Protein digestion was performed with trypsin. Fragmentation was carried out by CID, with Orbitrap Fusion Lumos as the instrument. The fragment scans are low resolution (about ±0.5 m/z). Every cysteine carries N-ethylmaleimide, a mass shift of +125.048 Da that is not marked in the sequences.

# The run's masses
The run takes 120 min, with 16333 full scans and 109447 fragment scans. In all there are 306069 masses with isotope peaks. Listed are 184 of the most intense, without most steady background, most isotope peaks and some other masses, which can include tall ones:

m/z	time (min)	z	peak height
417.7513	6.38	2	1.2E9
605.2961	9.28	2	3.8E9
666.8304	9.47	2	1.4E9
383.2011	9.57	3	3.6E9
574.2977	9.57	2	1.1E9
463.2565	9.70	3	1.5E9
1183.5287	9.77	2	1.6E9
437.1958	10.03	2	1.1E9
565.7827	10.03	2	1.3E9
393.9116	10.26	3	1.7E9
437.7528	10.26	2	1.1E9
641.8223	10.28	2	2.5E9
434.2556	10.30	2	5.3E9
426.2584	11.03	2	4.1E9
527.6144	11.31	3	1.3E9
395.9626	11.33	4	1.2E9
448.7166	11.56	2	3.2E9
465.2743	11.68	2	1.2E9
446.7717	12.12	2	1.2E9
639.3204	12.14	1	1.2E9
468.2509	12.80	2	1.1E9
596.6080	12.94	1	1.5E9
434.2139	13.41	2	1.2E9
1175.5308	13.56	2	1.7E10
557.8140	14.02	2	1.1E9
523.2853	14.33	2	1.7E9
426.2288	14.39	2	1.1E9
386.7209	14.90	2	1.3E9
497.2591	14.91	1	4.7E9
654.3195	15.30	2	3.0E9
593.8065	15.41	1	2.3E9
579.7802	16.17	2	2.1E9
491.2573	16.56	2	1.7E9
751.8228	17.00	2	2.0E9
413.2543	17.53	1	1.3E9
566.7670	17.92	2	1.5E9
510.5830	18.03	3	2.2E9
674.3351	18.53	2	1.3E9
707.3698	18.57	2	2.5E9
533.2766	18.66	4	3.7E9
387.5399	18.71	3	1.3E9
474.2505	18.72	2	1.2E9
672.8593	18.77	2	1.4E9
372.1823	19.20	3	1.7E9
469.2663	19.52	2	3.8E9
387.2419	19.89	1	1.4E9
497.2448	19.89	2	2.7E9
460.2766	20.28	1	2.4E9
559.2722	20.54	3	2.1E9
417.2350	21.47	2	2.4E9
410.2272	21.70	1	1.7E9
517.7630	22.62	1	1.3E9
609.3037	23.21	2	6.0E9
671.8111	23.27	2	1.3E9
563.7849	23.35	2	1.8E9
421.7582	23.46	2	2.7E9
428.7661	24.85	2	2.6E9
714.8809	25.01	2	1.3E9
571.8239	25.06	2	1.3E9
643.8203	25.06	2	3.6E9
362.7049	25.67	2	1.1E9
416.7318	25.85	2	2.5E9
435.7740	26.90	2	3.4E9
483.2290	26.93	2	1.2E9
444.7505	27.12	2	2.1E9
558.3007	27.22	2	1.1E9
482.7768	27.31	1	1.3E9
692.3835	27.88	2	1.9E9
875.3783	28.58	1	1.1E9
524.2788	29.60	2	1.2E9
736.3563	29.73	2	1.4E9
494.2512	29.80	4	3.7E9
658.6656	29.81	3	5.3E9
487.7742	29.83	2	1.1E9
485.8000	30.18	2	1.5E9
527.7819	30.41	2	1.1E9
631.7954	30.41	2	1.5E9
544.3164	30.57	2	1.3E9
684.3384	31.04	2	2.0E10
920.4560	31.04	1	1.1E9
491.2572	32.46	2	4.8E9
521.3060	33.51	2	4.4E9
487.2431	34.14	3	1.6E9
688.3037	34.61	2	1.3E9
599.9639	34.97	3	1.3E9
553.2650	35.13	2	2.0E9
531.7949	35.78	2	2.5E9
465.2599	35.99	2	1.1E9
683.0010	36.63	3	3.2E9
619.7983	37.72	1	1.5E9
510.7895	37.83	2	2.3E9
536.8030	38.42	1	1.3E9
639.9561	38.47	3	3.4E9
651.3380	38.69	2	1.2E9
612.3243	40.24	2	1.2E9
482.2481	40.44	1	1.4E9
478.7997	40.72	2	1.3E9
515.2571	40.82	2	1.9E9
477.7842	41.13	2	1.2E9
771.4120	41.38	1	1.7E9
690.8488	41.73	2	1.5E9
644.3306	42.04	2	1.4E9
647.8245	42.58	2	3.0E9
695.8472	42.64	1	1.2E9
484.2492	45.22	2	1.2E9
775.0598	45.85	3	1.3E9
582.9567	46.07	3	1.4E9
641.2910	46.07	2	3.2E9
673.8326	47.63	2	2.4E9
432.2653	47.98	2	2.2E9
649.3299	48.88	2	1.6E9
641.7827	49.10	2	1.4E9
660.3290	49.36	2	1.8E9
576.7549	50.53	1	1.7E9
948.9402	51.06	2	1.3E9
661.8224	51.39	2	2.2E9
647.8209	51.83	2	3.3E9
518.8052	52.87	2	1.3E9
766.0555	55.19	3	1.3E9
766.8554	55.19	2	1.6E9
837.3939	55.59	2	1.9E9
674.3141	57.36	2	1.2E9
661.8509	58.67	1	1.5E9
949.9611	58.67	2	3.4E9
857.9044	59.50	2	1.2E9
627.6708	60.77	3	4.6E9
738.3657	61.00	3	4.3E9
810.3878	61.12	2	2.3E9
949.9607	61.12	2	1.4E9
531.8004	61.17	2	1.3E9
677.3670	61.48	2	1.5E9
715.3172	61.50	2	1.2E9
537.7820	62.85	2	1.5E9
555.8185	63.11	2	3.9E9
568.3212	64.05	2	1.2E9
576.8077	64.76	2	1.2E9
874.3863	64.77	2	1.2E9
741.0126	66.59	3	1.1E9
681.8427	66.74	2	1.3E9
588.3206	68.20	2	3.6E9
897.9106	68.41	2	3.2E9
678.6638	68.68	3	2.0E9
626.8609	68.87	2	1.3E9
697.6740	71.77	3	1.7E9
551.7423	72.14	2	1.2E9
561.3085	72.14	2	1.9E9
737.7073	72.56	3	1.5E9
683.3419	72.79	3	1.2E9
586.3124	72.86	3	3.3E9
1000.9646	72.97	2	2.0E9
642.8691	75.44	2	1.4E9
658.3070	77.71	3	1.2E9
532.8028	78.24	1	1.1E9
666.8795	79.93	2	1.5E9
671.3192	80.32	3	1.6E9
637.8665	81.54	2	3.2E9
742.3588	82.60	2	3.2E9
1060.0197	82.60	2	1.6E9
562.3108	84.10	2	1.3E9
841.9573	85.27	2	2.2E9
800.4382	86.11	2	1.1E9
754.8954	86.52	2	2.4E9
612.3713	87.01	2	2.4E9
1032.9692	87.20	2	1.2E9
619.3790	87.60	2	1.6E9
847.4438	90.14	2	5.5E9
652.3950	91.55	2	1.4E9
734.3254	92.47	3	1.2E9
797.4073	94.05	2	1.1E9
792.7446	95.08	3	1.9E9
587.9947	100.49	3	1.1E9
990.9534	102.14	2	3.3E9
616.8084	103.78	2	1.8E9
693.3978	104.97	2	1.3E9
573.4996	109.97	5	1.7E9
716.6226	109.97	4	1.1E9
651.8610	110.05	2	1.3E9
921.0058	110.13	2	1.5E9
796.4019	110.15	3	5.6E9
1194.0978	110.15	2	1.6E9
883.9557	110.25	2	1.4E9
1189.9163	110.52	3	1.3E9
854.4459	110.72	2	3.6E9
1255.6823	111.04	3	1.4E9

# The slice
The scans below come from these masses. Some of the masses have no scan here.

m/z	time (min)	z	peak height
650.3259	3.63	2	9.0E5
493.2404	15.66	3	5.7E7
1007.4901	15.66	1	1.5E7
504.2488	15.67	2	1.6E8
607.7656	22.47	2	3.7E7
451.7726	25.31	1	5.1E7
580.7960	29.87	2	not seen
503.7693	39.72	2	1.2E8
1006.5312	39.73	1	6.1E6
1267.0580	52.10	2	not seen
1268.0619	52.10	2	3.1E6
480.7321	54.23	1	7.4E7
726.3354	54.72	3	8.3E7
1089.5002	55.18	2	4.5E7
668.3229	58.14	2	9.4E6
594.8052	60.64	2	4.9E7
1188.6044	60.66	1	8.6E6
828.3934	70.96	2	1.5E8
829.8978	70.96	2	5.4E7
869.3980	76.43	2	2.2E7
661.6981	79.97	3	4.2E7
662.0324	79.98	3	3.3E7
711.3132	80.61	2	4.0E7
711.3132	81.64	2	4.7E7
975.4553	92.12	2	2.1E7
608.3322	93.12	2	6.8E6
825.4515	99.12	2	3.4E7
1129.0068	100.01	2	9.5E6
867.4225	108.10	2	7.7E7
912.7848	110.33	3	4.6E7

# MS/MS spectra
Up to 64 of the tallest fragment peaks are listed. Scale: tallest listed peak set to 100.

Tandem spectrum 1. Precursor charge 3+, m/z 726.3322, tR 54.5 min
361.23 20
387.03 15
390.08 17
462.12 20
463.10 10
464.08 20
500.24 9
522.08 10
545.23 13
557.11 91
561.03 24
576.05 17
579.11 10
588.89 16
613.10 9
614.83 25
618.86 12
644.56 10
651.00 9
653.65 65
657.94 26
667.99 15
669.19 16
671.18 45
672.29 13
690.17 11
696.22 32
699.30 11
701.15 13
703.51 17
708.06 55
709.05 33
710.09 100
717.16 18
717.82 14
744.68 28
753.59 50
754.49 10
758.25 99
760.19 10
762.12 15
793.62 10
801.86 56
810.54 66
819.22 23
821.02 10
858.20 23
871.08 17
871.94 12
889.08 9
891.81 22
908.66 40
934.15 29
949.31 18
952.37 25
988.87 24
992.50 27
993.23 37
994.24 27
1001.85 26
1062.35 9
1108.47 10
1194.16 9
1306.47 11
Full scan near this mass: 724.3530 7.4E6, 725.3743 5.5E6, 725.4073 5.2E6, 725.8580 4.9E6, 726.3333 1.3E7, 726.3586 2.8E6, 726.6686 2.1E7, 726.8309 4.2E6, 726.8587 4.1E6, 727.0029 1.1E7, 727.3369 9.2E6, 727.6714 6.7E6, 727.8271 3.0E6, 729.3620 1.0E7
Best hit: REDAGEYQCEISNPVSVR (firm, 99%)
Ions assigned: b11++ (710.09), y7 (758.25), y5 (557.11), b13++ (810.54), b10++ (653.65), b13-H2O++ (801.86), b12++ (753.59), y6 (671.18), b15++ (908.66), b12-H2O++ (744.68), b6 (657.94), b17++ or y17-H2O++ (1001.85), b16++ (952.37), y10++ (614.83), y3 (361.23), b8 (949.31), b11-H2O++ (701.15), y6 13C (672.29), b10 (1306.47), y12++ (760.19), b7 (821.02), y15++ (889.08)

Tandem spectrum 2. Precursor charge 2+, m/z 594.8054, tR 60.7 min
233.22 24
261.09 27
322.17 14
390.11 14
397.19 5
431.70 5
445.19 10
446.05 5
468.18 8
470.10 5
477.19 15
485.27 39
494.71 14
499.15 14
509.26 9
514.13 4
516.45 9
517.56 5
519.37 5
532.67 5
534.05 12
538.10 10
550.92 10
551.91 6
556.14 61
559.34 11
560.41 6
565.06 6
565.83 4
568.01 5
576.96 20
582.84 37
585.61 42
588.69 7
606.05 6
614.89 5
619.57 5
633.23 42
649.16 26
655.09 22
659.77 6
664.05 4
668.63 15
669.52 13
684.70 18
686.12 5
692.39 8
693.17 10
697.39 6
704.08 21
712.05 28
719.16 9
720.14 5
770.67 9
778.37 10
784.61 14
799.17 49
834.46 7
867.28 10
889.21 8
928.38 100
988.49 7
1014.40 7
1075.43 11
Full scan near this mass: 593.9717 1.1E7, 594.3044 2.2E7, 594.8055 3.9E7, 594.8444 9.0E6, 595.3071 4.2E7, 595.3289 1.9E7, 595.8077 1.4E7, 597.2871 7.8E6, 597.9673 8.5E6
Best hit: IFESGVAYFR (firm, 99%)
Ions assigned: y8 (928.38), y4 (556.14), y7 (799.17), b6 (633.23), prec-H2O++ (585.61), y3 (485.27), y6 (712.05), b2 (261.09), a2 (233.22), y5 (655.09), b7 (704.08), b4 (477.19), y2 (322.17), b3 (390.11), b5 (534.05), y9 (1075.43), y4-H2O or y9++ (538.10), b8 (867.28), y3-NH3 (468.18), b9 (1014.40), b7-H2O (686.12)

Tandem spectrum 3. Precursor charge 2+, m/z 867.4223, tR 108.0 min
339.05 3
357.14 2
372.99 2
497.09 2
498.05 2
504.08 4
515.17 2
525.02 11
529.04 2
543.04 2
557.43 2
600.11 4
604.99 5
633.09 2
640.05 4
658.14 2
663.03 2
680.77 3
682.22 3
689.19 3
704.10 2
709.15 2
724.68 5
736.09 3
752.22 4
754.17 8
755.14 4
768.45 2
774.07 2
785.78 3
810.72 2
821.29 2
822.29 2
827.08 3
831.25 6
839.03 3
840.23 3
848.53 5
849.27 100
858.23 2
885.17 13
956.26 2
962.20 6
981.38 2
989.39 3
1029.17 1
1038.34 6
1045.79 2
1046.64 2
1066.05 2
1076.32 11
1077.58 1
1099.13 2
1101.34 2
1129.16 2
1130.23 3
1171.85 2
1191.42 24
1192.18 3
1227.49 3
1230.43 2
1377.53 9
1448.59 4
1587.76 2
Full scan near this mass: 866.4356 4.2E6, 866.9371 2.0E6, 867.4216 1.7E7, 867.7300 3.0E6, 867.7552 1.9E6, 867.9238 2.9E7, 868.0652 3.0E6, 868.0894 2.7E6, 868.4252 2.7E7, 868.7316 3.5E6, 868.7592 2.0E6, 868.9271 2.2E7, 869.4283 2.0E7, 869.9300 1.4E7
Best hit: EGVAWDNIPFTDELK (firm, 99%)
Ions assigned: y7 (849.27), y10 (1191.42), b8 (885.17), y9 (1076.32), b5-H2O (525.02), y11 (1377.53), b7-H2O (754.17), y7-H2O (831.25), y12++ (724.68), y6 (752.22), y4 (504.08), y12 (1448.59), b6-H2O (640.05), b4-H2O (339.05), y11++ (689.19), b5 (543.04), b11 (1230.43), a10 (1101.34), b6 (658.14)

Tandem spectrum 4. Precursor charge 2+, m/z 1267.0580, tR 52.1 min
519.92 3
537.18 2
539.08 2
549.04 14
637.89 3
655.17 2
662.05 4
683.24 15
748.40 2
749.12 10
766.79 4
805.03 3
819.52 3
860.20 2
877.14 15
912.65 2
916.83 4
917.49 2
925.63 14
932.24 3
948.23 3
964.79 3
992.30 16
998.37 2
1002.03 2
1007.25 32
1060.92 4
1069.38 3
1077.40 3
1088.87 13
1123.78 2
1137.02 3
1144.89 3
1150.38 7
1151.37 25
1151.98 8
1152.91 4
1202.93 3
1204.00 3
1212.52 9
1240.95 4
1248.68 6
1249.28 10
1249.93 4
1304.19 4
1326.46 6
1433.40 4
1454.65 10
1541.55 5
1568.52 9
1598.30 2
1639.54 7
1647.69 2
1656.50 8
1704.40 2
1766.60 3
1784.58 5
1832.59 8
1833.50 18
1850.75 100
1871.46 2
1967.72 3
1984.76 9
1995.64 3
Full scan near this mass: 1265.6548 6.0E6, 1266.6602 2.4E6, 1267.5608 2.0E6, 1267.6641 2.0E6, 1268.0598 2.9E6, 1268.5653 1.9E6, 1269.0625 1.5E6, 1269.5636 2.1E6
Best hit: GAEVYYPNANGANGYDGASISEEGK (firm, 99%)
Ions assigned: y19 (1850.75), y20++ (1007.25), y10 (992.30), b8-NH3 or y9 (877.14), b6 (683.24), y19++ (925.63), y5 (549.04), y21++ (1088.87), y15 (1454.65), y7 (749.12), y16 (1568.52), y12 (1212.52), b20 (1984.76), b16 (1656.50), y19-H2O (1832.59), y13 (1326.46), b15 (1541.55), b18 (1784.58), y6 (662.05), b9-NH3 (948.23), b18-H2O (1766.60), b20-NH3 (1967.72), y23++ (1202.93), y20-H2O (1995.64), y9-NH3 (860.20), a6 (655.17)

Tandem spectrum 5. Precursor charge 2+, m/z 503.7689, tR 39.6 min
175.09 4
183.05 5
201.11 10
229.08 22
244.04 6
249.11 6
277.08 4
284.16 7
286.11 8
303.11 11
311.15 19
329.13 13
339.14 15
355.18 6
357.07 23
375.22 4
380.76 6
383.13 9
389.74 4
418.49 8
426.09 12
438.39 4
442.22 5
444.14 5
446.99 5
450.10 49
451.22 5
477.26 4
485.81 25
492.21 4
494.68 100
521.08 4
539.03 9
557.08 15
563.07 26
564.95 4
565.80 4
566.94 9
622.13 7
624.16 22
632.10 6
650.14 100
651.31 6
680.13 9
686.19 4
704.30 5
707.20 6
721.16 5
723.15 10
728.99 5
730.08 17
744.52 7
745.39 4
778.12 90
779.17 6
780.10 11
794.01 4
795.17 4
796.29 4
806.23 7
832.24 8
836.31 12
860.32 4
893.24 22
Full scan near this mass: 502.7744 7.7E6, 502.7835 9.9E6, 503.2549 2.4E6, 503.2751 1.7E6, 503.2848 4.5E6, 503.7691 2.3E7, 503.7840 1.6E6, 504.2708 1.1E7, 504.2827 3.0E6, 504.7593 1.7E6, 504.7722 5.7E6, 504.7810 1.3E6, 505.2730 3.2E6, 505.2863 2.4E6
Best hit: IDGASLFQR (firm, 99%)
Ions assigned: prec-H2O++ (494.68), y5 (650.14), y7 (778.12), y3 (450.10), y4 (563.07), b4 (357.07), b2 (229.08), y8 (893.24), b6 (557.08), b5-H2O (426.09), y2 (303.11), a2 (201.11), b6-H2O (539.03), b3 or y2-NH3 (286.11), b8 (832.24), y7 13C (779.17), y5 13C (651.31), y5-H2O (632.10), y6 (721.16), y3 13C (451.22), b5 (444.14), y1 (175.09), b7-H2O (686.19)

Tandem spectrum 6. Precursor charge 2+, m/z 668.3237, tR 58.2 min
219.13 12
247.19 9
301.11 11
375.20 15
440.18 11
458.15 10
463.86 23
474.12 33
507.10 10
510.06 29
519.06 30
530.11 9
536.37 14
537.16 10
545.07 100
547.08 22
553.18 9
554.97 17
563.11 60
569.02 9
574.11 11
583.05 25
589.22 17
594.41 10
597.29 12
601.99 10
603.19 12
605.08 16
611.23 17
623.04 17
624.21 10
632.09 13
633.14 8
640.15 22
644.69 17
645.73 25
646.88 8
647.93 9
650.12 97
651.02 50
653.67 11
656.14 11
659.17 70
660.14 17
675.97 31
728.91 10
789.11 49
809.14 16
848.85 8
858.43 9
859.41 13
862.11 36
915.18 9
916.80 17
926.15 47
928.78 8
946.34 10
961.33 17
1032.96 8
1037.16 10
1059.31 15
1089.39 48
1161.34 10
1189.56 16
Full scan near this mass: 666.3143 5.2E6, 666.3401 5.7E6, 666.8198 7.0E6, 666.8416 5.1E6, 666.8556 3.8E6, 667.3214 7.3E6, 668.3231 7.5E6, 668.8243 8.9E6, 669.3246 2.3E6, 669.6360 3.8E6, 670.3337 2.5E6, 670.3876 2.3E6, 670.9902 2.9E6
Best hit: FVYHLSDVCK (firm, 99%)
Ions assigned: y8++ (545.07), prec-H2O++ (659.17), y6 (789.11), y8 (1089.39), y7 (926.15), b7 (862.11), y3 (474.12), y5 (675.97), a4 (519.06), b4 (547.08), y4 (589.22), b8 (961.33), y2 (375.20), a2 (219.13), b2 (247.19)

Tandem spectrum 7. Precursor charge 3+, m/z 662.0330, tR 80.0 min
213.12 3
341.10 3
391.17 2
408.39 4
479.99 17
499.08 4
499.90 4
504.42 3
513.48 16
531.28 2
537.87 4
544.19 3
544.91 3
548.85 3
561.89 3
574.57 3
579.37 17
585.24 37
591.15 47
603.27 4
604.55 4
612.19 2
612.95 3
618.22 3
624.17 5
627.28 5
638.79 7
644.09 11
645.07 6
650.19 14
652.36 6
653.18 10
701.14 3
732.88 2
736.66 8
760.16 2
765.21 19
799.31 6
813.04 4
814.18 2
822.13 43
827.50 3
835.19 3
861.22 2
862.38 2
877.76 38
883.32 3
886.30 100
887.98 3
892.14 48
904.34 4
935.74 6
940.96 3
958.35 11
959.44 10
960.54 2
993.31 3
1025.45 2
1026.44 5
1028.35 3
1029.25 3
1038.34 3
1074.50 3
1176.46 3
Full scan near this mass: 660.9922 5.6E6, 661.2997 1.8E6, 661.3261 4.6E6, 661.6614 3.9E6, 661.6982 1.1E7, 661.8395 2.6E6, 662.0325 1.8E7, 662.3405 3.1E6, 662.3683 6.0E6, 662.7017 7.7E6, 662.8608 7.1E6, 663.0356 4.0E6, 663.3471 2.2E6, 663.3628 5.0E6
Best hit: LVQNGFRPLPTWQDALK picked at isotope +1 (firm, 99%)
Ions assigned: y15++ (886.30), y15+++ (591.15), y14++ (822.13), y10++ (585.24), y13++ (765.21), y8++ (479.99), b9++ (513.48), y8 (958.35), y12++ (736.66), y16++ (935.74), b3 (341.10), b10++ (561.89), b2 (213.12), b9 (1025.45)

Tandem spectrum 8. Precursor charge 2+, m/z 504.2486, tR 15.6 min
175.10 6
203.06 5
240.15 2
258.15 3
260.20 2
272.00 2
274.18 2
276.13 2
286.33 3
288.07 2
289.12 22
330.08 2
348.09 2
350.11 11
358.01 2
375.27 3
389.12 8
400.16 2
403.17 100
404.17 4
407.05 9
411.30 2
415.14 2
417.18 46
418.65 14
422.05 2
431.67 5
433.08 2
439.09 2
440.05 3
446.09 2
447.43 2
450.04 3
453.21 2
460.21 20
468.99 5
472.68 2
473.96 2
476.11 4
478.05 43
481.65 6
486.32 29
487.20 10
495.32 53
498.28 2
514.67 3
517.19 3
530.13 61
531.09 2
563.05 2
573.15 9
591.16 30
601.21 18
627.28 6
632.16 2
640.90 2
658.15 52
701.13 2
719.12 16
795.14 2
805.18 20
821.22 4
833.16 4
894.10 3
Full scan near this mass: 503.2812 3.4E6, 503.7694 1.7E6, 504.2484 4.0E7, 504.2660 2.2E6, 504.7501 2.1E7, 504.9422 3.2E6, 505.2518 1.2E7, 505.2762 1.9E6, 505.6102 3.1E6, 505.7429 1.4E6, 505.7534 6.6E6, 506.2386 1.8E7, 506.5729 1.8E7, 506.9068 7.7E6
Best hit: SDFGALQNR (firm, 99%)
Ions assigned: y7++ (403.17), y4 (530.13), prec-H2O++ (495.32), y6 (658.15), y3 (417.18), b5 (478.05), b6 (591.16), y2 (289.12), y7 (805.18), b5-H2O (460.21), y5 (601.21), b7 (719.12), b3 (350.11), b4 (407.05), b6-H2O (573.15), b4-H2O (389.12), b2 (203.06), b8 (833.16), a5 (450.04), y3-NH3 (400.16), b7-H2O (701.13), y4 13C (531.09)

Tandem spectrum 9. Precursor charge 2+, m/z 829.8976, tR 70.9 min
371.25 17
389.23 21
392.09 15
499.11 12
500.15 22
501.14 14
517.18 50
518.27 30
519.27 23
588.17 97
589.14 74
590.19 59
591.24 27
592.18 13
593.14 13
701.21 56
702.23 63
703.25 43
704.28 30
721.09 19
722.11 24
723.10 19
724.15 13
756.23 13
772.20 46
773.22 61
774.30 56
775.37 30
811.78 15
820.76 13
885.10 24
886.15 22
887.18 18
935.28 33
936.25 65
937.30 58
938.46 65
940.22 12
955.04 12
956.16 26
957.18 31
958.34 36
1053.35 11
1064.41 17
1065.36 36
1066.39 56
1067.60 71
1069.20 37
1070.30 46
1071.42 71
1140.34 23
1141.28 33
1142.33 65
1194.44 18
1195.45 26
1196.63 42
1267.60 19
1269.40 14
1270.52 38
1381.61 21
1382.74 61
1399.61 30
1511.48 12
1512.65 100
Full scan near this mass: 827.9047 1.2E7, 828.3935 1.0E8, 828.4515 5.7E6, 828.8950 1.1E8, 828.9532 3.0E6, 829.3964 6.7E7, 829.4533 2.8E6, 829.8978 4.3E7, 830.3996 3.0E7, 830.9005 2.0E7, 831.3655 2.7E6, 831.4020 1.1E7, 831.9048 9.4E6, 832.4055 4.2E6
Best hit: FEDAEEYALAQEIK picked at isotope +3 (firm, 99%)
Ions assigned: y5 (588.17), y6 (701.21), y4 (517.18), y7 (772.20), y8 (935.28), y4-NH3 (500.15), y3 (389.23), b11 (1267.60), b6 (721.09), y9 (1064.41), b3 (392.09), b8 (955.04), y4-H2O (499.11)

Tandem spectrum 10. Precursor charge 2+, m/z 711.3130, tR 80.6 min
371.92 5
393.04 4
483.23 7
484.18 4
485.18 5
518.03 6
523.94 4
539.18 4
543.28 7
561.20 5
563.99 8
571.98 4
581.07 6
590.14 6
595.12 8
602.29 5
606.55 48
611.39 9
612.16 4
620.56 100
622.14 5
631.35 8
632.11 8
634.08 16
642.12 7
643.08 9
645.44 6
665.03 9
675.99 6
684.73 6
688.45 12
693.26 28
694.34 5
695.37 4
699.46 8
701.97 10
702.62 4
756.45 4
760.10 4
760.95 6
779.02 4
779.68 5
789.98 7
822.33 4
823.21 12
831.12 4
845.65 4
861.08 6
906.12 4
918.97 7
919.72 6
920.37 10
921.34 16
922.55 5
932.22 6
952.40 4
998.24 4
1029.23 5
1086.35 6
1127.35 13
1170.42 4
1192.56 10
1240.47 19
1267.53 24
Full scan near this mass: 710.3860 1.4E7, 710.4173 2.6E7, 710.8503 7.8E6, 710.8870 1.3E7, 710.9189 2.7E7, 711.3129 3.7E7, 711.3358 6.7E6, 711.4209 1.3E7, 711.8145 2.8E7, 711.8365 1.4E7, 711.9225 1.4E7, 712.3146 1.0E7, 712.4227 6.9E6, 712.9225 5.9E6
Best hit: GPPCYFAHELY (firm, 99%)
Ions assigned: b10++ (620.56), y9 (1267.53), b10 (1240.47), y9++ (634.08), b9 (1127.35), prec-H2O++ (701.97), b5 (643.08), y5 (632.11), y4 (561.20), y8 (1170.42), b8 (998.24)

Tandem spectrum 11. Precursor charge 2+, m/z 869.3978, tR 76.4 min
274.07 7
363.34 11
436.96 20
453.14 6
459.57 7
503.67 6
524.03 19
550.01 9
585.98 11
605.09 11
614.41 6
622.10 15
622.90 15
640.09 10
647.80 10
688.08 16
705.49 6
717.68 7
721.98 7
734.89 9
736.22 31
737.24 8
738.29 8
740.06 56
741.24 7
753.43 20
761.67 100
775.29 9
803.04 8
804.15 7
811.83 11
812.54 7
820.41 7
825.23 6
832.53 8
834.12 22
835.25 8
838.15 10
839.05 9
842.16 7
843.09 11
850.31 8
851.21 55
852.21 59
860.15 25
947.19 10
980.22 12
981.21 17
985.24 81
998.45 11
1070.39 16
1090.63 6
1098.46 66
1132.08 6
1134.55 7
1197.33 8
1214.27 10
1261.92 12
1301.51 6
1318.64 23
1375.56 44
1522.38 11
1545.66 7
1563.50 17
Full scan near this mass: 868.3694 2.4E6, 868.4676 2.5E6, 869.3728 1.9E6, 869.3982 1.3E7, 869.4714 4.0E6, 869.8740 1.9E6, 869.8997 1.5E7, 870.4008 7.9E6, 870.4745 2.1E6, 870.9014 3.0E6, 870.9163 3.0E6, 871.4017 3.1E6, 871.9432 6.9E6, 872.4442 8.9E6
Best hit: NTFGGYLNMSESYVR (firm, 99%)
Ions assigned: y13++ (761.67), y8 (985.24), y9 (1098.46), y6 (740.06), y12 (1375.56), b7-NH3 (736.22), prec-H2O++ (860.15), y11 (1318.64), y3 (436.96), b7 (753.43), y4 (524.03), b9-NH3 (981.21), b14 (1563.50), b6-H2O (622.10), b9-H2O (980.22), b3 (363.34), b9 (998.45), b6 (640.09), b11 (1214.27), y9++ (550.01), b7-NH3 13C (737.24), b8-NH3 (850.31), b11-NH3 (1197.33), y14++ (812.54), b14-H2O (1545.66), y2 (274.07), y6 13C (741.24)

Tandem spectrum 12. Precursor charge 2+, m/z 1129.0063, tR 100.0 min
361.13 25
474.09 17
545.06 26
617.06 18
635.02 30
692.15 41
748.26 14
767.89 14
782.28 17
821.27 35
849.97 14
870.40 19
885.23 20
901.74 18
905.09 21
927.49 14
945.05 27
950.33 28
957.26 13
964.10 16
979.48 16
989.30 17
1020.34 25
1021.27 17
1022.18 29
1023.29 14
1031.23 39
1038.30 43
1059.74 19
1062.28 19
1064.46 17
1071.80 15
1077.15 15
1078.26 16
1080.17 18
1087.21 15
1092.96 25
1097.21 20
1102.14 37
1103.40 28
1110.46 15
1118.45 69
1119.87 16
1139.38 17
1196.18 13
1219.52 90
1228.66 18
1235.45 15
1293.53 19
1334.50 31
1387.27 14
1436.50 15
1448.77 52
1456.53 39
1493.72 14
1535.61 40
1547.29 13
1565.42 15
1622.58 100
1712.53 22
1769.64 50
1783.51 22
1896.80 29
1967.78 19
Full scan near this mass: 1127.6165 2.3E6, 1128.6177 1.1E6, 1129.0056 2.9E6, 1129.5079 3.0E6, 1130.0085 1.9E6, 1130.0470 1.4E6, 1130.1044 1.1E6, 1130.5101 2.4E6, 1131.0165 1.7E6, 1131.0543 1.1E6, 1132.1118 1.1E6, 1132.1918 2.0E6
Best hit: GADIMFSSNDTPAEEFALADR (firm, 99%)
Ions assigned: y15 (1622.58), y11 (1219.52), y10 (1118.45), y13 (1448.77), y16 (1769.64), b10 (1038.30), y6 (692.15), y14 (1535.61), y7 (821.27), y12 (1334.50), b6 (635.02), b18 (1896.80), y8 (950.33), y5 (545.06), y3 (361.13), b10-H2O (1020.34), b16 (1712.53), b17 (1783.51), y16++ (885.23), b19 (1967.78), b6-H2O (617.06), y4 (474.09), b11 (1139.38), prec-H2O++ (1119.87), b14 (1436.50), b15 (1565.42)

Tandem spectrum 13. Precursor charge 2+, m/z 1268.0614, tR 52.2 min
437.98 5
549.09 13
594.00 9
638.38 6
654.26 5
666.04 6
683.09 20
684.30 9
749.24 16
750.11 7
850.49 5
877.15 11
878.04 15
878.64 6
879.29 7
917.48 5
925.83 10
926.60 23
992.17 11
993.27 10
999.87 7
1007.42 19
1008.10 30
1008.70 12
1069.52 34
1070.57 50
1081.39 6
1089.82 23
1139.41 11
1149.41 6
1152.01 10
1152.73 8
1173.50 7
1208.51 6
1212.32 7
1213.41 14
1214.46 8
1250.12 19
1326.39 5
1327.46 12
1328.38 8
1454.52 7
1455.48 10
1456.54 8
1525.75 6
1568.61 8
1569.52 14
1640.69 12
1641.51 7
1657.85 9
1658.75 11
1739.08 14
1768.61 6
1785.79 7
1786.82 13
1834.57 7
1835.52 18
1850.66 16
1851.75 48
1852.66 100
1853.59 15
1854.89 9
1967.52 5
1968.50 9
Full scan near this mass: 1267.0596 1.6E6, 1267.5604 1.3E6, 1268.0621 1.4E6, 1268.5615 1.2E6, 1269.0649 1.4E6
Best hit: GAEVYYPNAN(deam)GANGYDGASISEEGK picked at isotope +1 (tentative, 60%); or GAEVYYPNANGAN(deam)GYDGASISEEGK picked at isotope +1 (speculative, 25%); or something unlisted (speculative, 15%)
Ions assigned for the first candidate: y19 (1851.75), y20++ (1008.10), y21++ (1089.82), y19++ (926.60), b6 (683.09), y7 (749.24), y18++ (878.04), y16 (1569.52), y5 (549.09), y17 (1640.69), y10 (992.17), y22++ (1139.41), b8-NH3 or y9 (877.15), y19-NH3 (1834.57), b18 (1785.79), y12 (1212.32), y7 13C (750.11), y15 (1454.52), y17 13C (1641.51), b12 (1208.51), b18-NH3 (1768.61), y13 (1326.39), b20-H2O (1967.52), y19-H2O++ (917.48)

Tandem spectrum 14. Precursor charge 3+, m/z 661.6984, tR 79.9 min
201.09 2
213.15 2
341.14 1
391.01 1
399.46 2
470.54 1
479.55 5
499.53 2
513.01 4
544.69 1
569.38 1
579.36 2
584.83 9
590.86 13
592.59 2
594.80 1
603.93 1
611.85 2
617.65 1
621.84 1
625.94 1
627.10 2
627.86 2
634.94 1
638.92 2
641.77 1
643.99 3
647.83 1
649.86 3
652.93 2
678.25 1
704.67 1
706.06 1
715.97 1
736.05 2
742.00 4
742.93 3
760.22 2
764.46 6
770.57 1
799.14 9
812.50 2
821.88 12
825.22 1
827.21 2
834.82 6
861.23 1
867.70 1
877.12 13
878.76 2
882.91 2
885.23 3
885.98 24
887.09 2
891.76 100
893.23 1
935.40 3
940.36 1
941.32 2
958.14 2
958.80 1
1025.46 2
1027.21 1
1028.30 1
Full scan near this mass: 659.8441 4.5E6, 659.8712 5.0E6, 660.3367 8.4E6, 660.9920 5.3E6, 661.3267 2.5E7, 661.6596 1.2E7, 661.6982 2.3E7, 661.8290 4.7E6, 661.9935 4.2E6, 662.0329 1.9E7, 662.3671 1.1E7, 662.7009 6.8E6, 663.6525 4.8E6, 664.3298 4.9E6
Best hit: LVQNGFRPLPTWQDALK (firm, 99%)
Ions assigned: y15++ (885.98), y15-H2O++ (877.12), y14++ (821.88), y10++ (584.83), y16++ (935.40), b9 (1025.46)

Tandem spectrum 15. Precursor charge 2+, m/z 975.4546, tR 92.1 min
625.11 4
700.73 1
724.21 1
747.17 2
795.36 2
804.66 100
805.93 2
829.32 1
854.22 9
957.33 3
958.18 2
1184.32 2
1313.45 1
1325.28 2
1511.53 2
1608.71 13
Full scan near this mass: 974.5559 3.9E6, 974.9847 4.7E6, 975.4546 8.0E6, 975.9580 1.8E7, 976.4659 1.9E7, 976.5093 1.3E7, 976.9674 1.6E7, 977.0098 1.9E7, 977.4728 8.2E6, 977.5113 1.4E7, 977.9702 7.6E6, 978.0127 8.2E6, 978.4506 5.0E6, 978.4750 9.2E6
Best hit: EIVPPTEMEEAVFTDDK (firm, 99%)
Ions assigned: y14++ (804.66), y14 (1608.71), y15++ (854.22), y5 (625.11), y7 (795.36), y13 (1511.53), y6 (724.21)

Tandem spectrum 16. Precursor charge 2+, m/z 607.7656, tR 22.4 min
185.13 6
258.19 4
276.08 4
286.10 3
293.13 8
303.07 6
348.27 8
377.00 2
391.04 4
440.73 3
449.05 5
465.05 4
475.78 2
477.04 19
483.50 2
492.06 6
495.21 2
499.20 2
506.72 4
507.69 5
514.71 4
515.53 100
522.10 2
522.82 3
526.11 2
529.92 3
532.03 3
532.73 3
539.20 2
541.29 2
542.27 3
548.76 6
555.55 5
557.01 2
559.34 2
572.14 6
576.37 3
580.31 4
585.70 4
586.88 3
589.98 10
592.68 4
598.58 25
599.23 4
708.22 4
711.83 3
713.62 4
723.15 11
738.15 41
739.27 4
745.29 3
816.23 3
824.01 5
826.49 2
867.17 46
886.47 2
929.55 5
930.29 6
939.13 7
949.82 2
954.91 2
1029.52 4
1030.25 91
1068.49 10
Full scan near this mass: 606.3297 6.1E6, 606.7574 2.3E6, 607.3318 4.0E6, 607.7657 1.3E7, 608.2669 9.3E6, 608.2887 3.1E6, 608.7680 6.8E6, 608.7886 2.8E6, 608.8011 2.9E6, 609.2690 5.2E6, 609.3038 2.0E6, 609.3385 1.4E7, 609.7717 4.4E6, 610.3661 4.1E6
Best hit: ALYEMDTDEK (firm, 99%)
Ions assigned: y8++ (515.53), y8 (1030.25), y7 (867.17), y6 (738.15), prec-H2O++ (598.58), b4 (477.04), b6 (723.15), b5-H2O or y5-NH3 (589.98), b9 (1068.49), b3 (348.27), b8 (939.13), b2 (185.13), y4 (492.06), a4 (449.05), y6 13C (739.27), y2 (276.08), y3 (391.04)

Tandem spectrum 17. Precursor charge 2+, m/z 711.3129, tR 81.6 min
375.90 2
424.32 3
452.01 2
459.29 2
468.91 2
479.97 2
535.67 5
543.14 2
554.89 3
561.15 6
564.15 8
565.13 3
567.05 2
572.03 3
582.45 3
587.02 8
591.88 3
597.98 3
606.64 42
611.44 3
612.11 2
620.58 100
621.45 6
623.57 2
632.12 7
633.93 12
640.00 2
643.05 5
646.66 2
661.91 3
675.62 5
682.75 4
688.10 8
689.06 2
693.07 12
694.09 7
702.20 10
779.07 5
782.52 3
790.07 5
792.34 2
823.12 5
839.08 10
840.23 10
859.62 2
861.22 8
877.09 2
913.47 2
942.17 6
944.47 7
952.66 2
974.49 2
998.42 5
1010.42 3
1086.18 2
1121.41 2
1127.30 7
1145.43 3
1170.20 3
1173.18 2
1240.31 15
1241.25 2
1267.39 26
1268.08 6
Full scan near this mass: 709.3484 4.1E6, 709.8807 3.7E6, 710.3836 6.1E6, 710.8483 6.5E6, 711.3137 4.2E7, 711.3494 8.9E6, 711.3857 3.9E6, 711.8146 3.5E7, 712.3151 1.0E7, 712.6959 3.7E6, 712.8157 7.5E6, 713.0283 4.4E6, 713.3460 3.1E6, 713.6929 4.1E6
The same precursor as scan 10. The peaks in common include scan 10's b9, b10, b10++, y4, y5, y8, y9 and y9++.
Best hit: GPPCYFAHELY (firm, 99%)
Ions assigned: b10++ (620.58), y9 (1267.39), b10 (1240.31), y9++ (633.93), prec-H2O++ (702.20), b9++ (564.15), b7 (861.22), b9 (1127.30), y5 (632.12), y4 (561.15), y7 (942.17), b6 (790.07), b8 (998.42), y6 (779.07), b5 (643.05), y10++ (682.75), y8 (1170.20), b4 (479.97), y4-H2O (543.14), b10 13C (1241.25)

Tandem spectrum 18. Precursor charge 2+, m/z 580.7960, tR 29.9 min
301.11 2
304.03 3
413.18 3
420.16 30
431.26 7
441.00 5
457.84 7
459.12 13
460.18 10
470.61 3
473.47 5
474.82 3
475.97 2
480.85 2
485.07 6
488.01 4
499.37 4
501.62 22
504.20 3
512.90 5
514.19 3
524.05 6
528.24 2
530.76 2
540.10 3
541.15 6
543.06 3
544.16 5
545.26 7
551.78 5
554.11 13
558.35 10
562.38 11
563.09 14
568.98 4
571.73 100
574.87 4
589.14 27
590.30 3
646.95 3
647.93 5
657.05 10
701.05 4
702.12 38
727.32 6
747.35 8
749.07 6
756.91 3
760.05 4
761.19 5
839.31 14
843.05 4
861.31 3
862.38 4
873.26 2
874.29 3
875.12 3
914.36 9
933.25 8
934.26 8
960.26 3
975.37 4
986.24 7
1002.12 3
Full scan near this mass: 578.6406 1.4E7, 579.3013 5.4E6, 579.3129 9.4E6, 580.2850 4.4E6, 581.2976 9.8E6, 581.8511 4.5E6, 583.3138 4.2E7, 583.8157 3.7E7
Best hit: no confident match

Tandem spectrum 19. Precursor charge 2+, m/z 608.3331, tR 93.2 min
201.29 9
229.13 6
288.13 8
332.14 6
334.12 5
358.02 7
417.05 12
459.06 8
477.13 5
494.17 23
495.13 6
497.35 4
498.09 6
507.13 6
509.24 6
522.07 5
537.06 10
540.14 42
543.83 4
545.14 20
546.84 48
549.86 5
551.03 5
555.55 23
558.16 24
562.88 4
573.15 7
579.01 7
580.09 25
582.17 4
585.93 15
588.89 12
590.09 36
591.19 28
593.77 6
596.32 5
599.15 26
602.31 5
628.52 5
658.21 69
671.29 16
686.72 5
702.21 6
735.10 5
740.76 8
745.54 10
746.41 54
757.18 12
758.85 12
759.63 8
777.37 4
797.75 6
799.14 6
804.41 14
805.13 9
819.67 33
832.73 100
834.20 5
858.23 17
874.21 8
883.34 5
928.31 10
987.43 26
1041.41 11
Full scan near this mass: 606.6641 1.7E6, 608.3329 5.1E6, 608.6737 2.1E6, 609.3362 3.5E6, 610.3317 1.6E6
Best hit: unidentified

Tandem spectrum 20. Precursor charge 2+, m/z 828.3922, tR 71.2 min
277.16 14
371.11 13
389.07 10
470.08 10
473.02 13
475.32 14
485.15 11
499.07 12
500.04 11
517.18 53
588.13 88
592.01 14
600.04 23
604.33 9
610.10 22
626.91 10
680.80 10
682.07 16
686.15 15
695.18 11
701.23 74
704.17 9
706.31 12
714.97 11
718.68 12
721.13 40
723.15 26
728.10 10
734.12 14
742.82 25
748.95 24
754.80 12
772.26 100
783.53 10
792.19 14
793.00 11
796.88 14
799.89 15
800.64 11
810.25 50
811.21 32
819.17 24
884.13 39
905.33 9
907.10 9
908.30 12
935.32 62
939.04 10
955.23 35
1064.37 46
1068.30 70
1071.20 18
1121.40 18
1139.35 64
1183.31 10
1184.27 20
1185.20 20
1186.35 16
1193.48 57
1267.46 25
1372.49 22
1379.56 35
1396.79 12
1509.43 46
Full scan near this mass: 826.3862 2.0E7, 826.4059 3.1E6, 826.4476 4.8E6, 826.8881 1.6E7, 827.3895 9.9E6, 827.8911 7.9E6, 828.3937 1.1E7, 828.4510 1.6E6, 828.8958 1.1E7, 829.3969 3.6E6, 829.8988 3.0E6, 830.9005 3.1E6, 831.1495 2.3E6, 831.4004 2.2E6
Best hit: FEDAEEYALAQEIK (firm, 99%)
Ions assigned: y7 (772.26), y5 (588.13), y6 (701.23), b9 (1068.30), b10 (1139.35), y8 (935.32), y10 (1193.48), y4 (517.18), b13 (1509.43), y9 (1064.37), b6 (721.13), b7 (884.13), y12 (1379.56), b8 (955.23), b11 (1267.46), prec-H2O++ (819.17), b10-H2O (1121.40), b5 (592.01), b2 (277.16), y3-H2O (371.11), y13++ (754.80), y4-H2O (499.07), y3 (389.07)

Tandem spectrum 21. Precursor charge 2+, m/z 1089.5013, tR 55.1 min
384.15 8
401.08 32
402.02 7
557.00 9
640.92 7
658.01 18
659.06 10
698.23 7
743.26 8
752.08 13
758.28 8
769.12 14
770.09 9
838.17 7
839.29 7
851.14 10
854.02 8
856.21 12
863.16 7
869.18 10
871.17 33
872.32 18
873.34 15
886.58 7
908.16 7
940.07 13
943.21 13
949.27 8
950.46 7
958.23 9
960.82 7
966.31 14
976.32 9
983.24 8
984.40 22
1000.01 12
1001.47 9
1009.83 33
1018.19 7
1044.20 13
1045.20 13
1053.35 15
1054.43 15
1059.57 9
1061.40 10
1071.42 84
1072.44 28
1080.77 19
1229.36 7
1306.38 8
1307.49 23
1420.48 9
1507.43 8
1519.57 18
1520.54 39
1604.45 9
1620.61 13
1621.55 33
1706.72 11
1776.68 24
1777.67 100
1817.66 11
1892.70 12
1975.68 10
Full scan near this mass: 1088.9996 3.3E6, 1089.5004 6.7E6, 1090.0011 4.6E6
Best hit: REDAGEYQCEISNPVSVR picked at isotope +1 (fair, 65%); or REDAGEYQ(deam)CEISNPVSVR (speculative, 15%); or REDAGEYQCEISN(deam)PVSVR (speculative, 5%); or something unlisted (speculative, 15%)
Ions assigned for the first candidate: y8 (871.17), b3 (401.08), y15 (1776.68), y12 (1519.57), y8 13C (872.32), b6 (658.01), b13 (1620.61), b6 13C (659.06), y5 (557.00), b8 (949.27), b10 (1306.38), y7 (758.28), b3-NH3 (384.15), b6-NH3 (640.92), b3 13C (402.02)

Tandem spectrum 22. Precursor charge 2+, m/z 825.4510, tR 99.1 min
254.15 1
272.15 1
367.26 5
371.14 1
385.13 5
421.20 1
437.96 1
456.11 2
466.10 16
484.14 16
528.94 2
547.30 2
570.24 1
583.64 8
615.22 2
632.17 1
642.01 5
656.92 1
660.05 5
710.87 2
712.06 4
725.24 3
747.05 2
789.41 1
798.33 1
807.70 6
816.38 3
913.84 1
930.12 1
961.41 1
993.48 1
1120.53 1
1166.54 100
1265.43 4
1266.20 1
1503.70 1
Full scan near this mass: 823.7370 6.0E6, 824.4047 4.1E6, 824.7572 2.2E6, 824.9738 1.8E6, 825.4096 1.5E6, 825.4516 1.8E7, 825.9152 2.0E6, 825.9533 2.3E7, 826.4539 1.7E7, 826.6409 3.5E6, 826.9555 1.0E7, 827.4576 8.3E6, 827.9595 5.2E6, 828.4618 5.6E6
Best hit: TVALVPPAMISPYYK (firm, 98%)
Ions assigned: y10 (1166.54), b5 (484.14), b5-H2O (466.10), y10++ (583.64), b4-H2O (367.26), b4 (385.13), b7-H2O (660.05), y11 (1265.43), y13++ (725.24), prec-H2O++ (816.38), b14 (1503.70), y4 (570.24), b10 (993.48)

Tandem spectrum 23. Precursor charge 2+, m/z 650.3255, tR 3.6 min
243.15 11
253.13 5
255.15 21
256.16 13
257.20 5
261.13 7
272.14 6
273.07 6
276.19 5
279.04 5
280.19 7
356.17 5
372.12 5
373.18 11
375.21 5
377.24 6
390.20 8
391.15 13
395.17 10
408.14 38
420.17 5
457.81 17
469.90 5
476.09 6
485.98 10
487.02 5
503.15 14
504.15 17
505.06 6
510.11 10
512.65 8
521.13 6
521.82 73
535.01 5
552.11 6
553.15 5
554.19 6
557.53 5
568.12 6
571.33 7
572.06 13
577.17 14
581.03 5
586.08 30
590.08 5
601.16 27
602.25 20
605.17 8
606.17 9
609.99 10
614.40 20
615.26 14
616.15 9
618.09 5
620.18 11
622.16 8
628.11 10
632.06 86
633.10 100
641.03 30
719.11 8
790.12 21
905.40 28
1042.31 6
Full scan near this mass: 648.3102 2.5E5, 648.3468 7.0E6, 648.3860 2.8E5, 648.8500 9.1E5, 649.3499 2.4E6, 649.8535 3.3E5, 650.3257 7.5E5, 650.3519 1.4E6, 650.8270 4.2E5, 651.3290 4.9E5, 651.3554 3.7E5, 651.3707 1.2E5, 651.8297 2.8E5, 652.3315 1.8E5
Best hit: AWHDASESIRK (firm, 99%)
Ions assigned: y5 (632.06), y9++ (521.82), prec-H2O++ (641.03), y8 (905.40), y7 (790.12), b10++ (577.17), y4 (503.15), b4 (510.11), b3 (395.17), y6 (719.11), y9 (1042.31), b3-H2O (377.24), b5 (581.03)

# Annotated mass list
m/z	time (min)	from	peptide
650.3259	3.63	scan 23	AWHDASESIRK
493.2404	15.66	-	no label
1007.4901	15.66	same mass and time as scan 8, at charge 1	SDFGALQNR
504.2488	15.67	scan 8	SDFGALQNR
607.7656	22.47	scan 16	ALYEMDTDEK
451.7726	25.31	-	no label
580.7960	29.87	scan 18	no label
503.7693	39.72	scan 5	IDGASLFQR
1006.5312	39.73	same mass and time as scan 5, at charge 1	IDGASLFQR
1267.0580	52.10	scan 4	GAEVYYPNANGANGYDGASISEEGK
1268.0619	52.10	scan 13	GAEVYYPNAN(deam)GANGYDGASISEEGK picked at isotope +1 (uncertain)
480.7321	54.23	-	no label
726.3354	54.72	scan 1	REDAGEYQCEISNPVSVR
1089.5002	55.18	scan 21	REDAGEYQCEISNPVSVR picked at isotope +1 (uncertain)
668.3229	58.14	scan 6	FVYHLSDVCK
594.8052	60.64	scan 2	IFESGVAYFR
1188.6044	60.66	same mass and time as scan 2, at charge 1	IFESGVAYFR
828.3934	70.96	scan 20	FEDAEEYALAQEIK
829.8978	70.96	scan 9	FEDAEEYALAQEIK picked at isotope +3
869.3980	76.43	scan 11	NTFGGYLNMSESYVR
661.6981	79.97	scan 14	LVQNGFRPLPTWQDALK
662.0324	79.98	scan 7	LVQNGFRPLPTWQDALK picked at isotope +1
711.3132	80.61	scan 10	GPPCYFAHELY
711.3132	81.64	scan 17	GPPCYFAHELY
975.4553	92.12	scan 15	EIVPPTEMEEAVFTDDK
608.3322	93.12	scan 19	no label
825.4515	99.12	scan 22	TVALVPPAMISPYYK
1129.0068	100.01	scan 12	GADIMFSSNDTPAEEFALADR
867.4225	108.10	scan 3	EGVAWDNIPFTDELK
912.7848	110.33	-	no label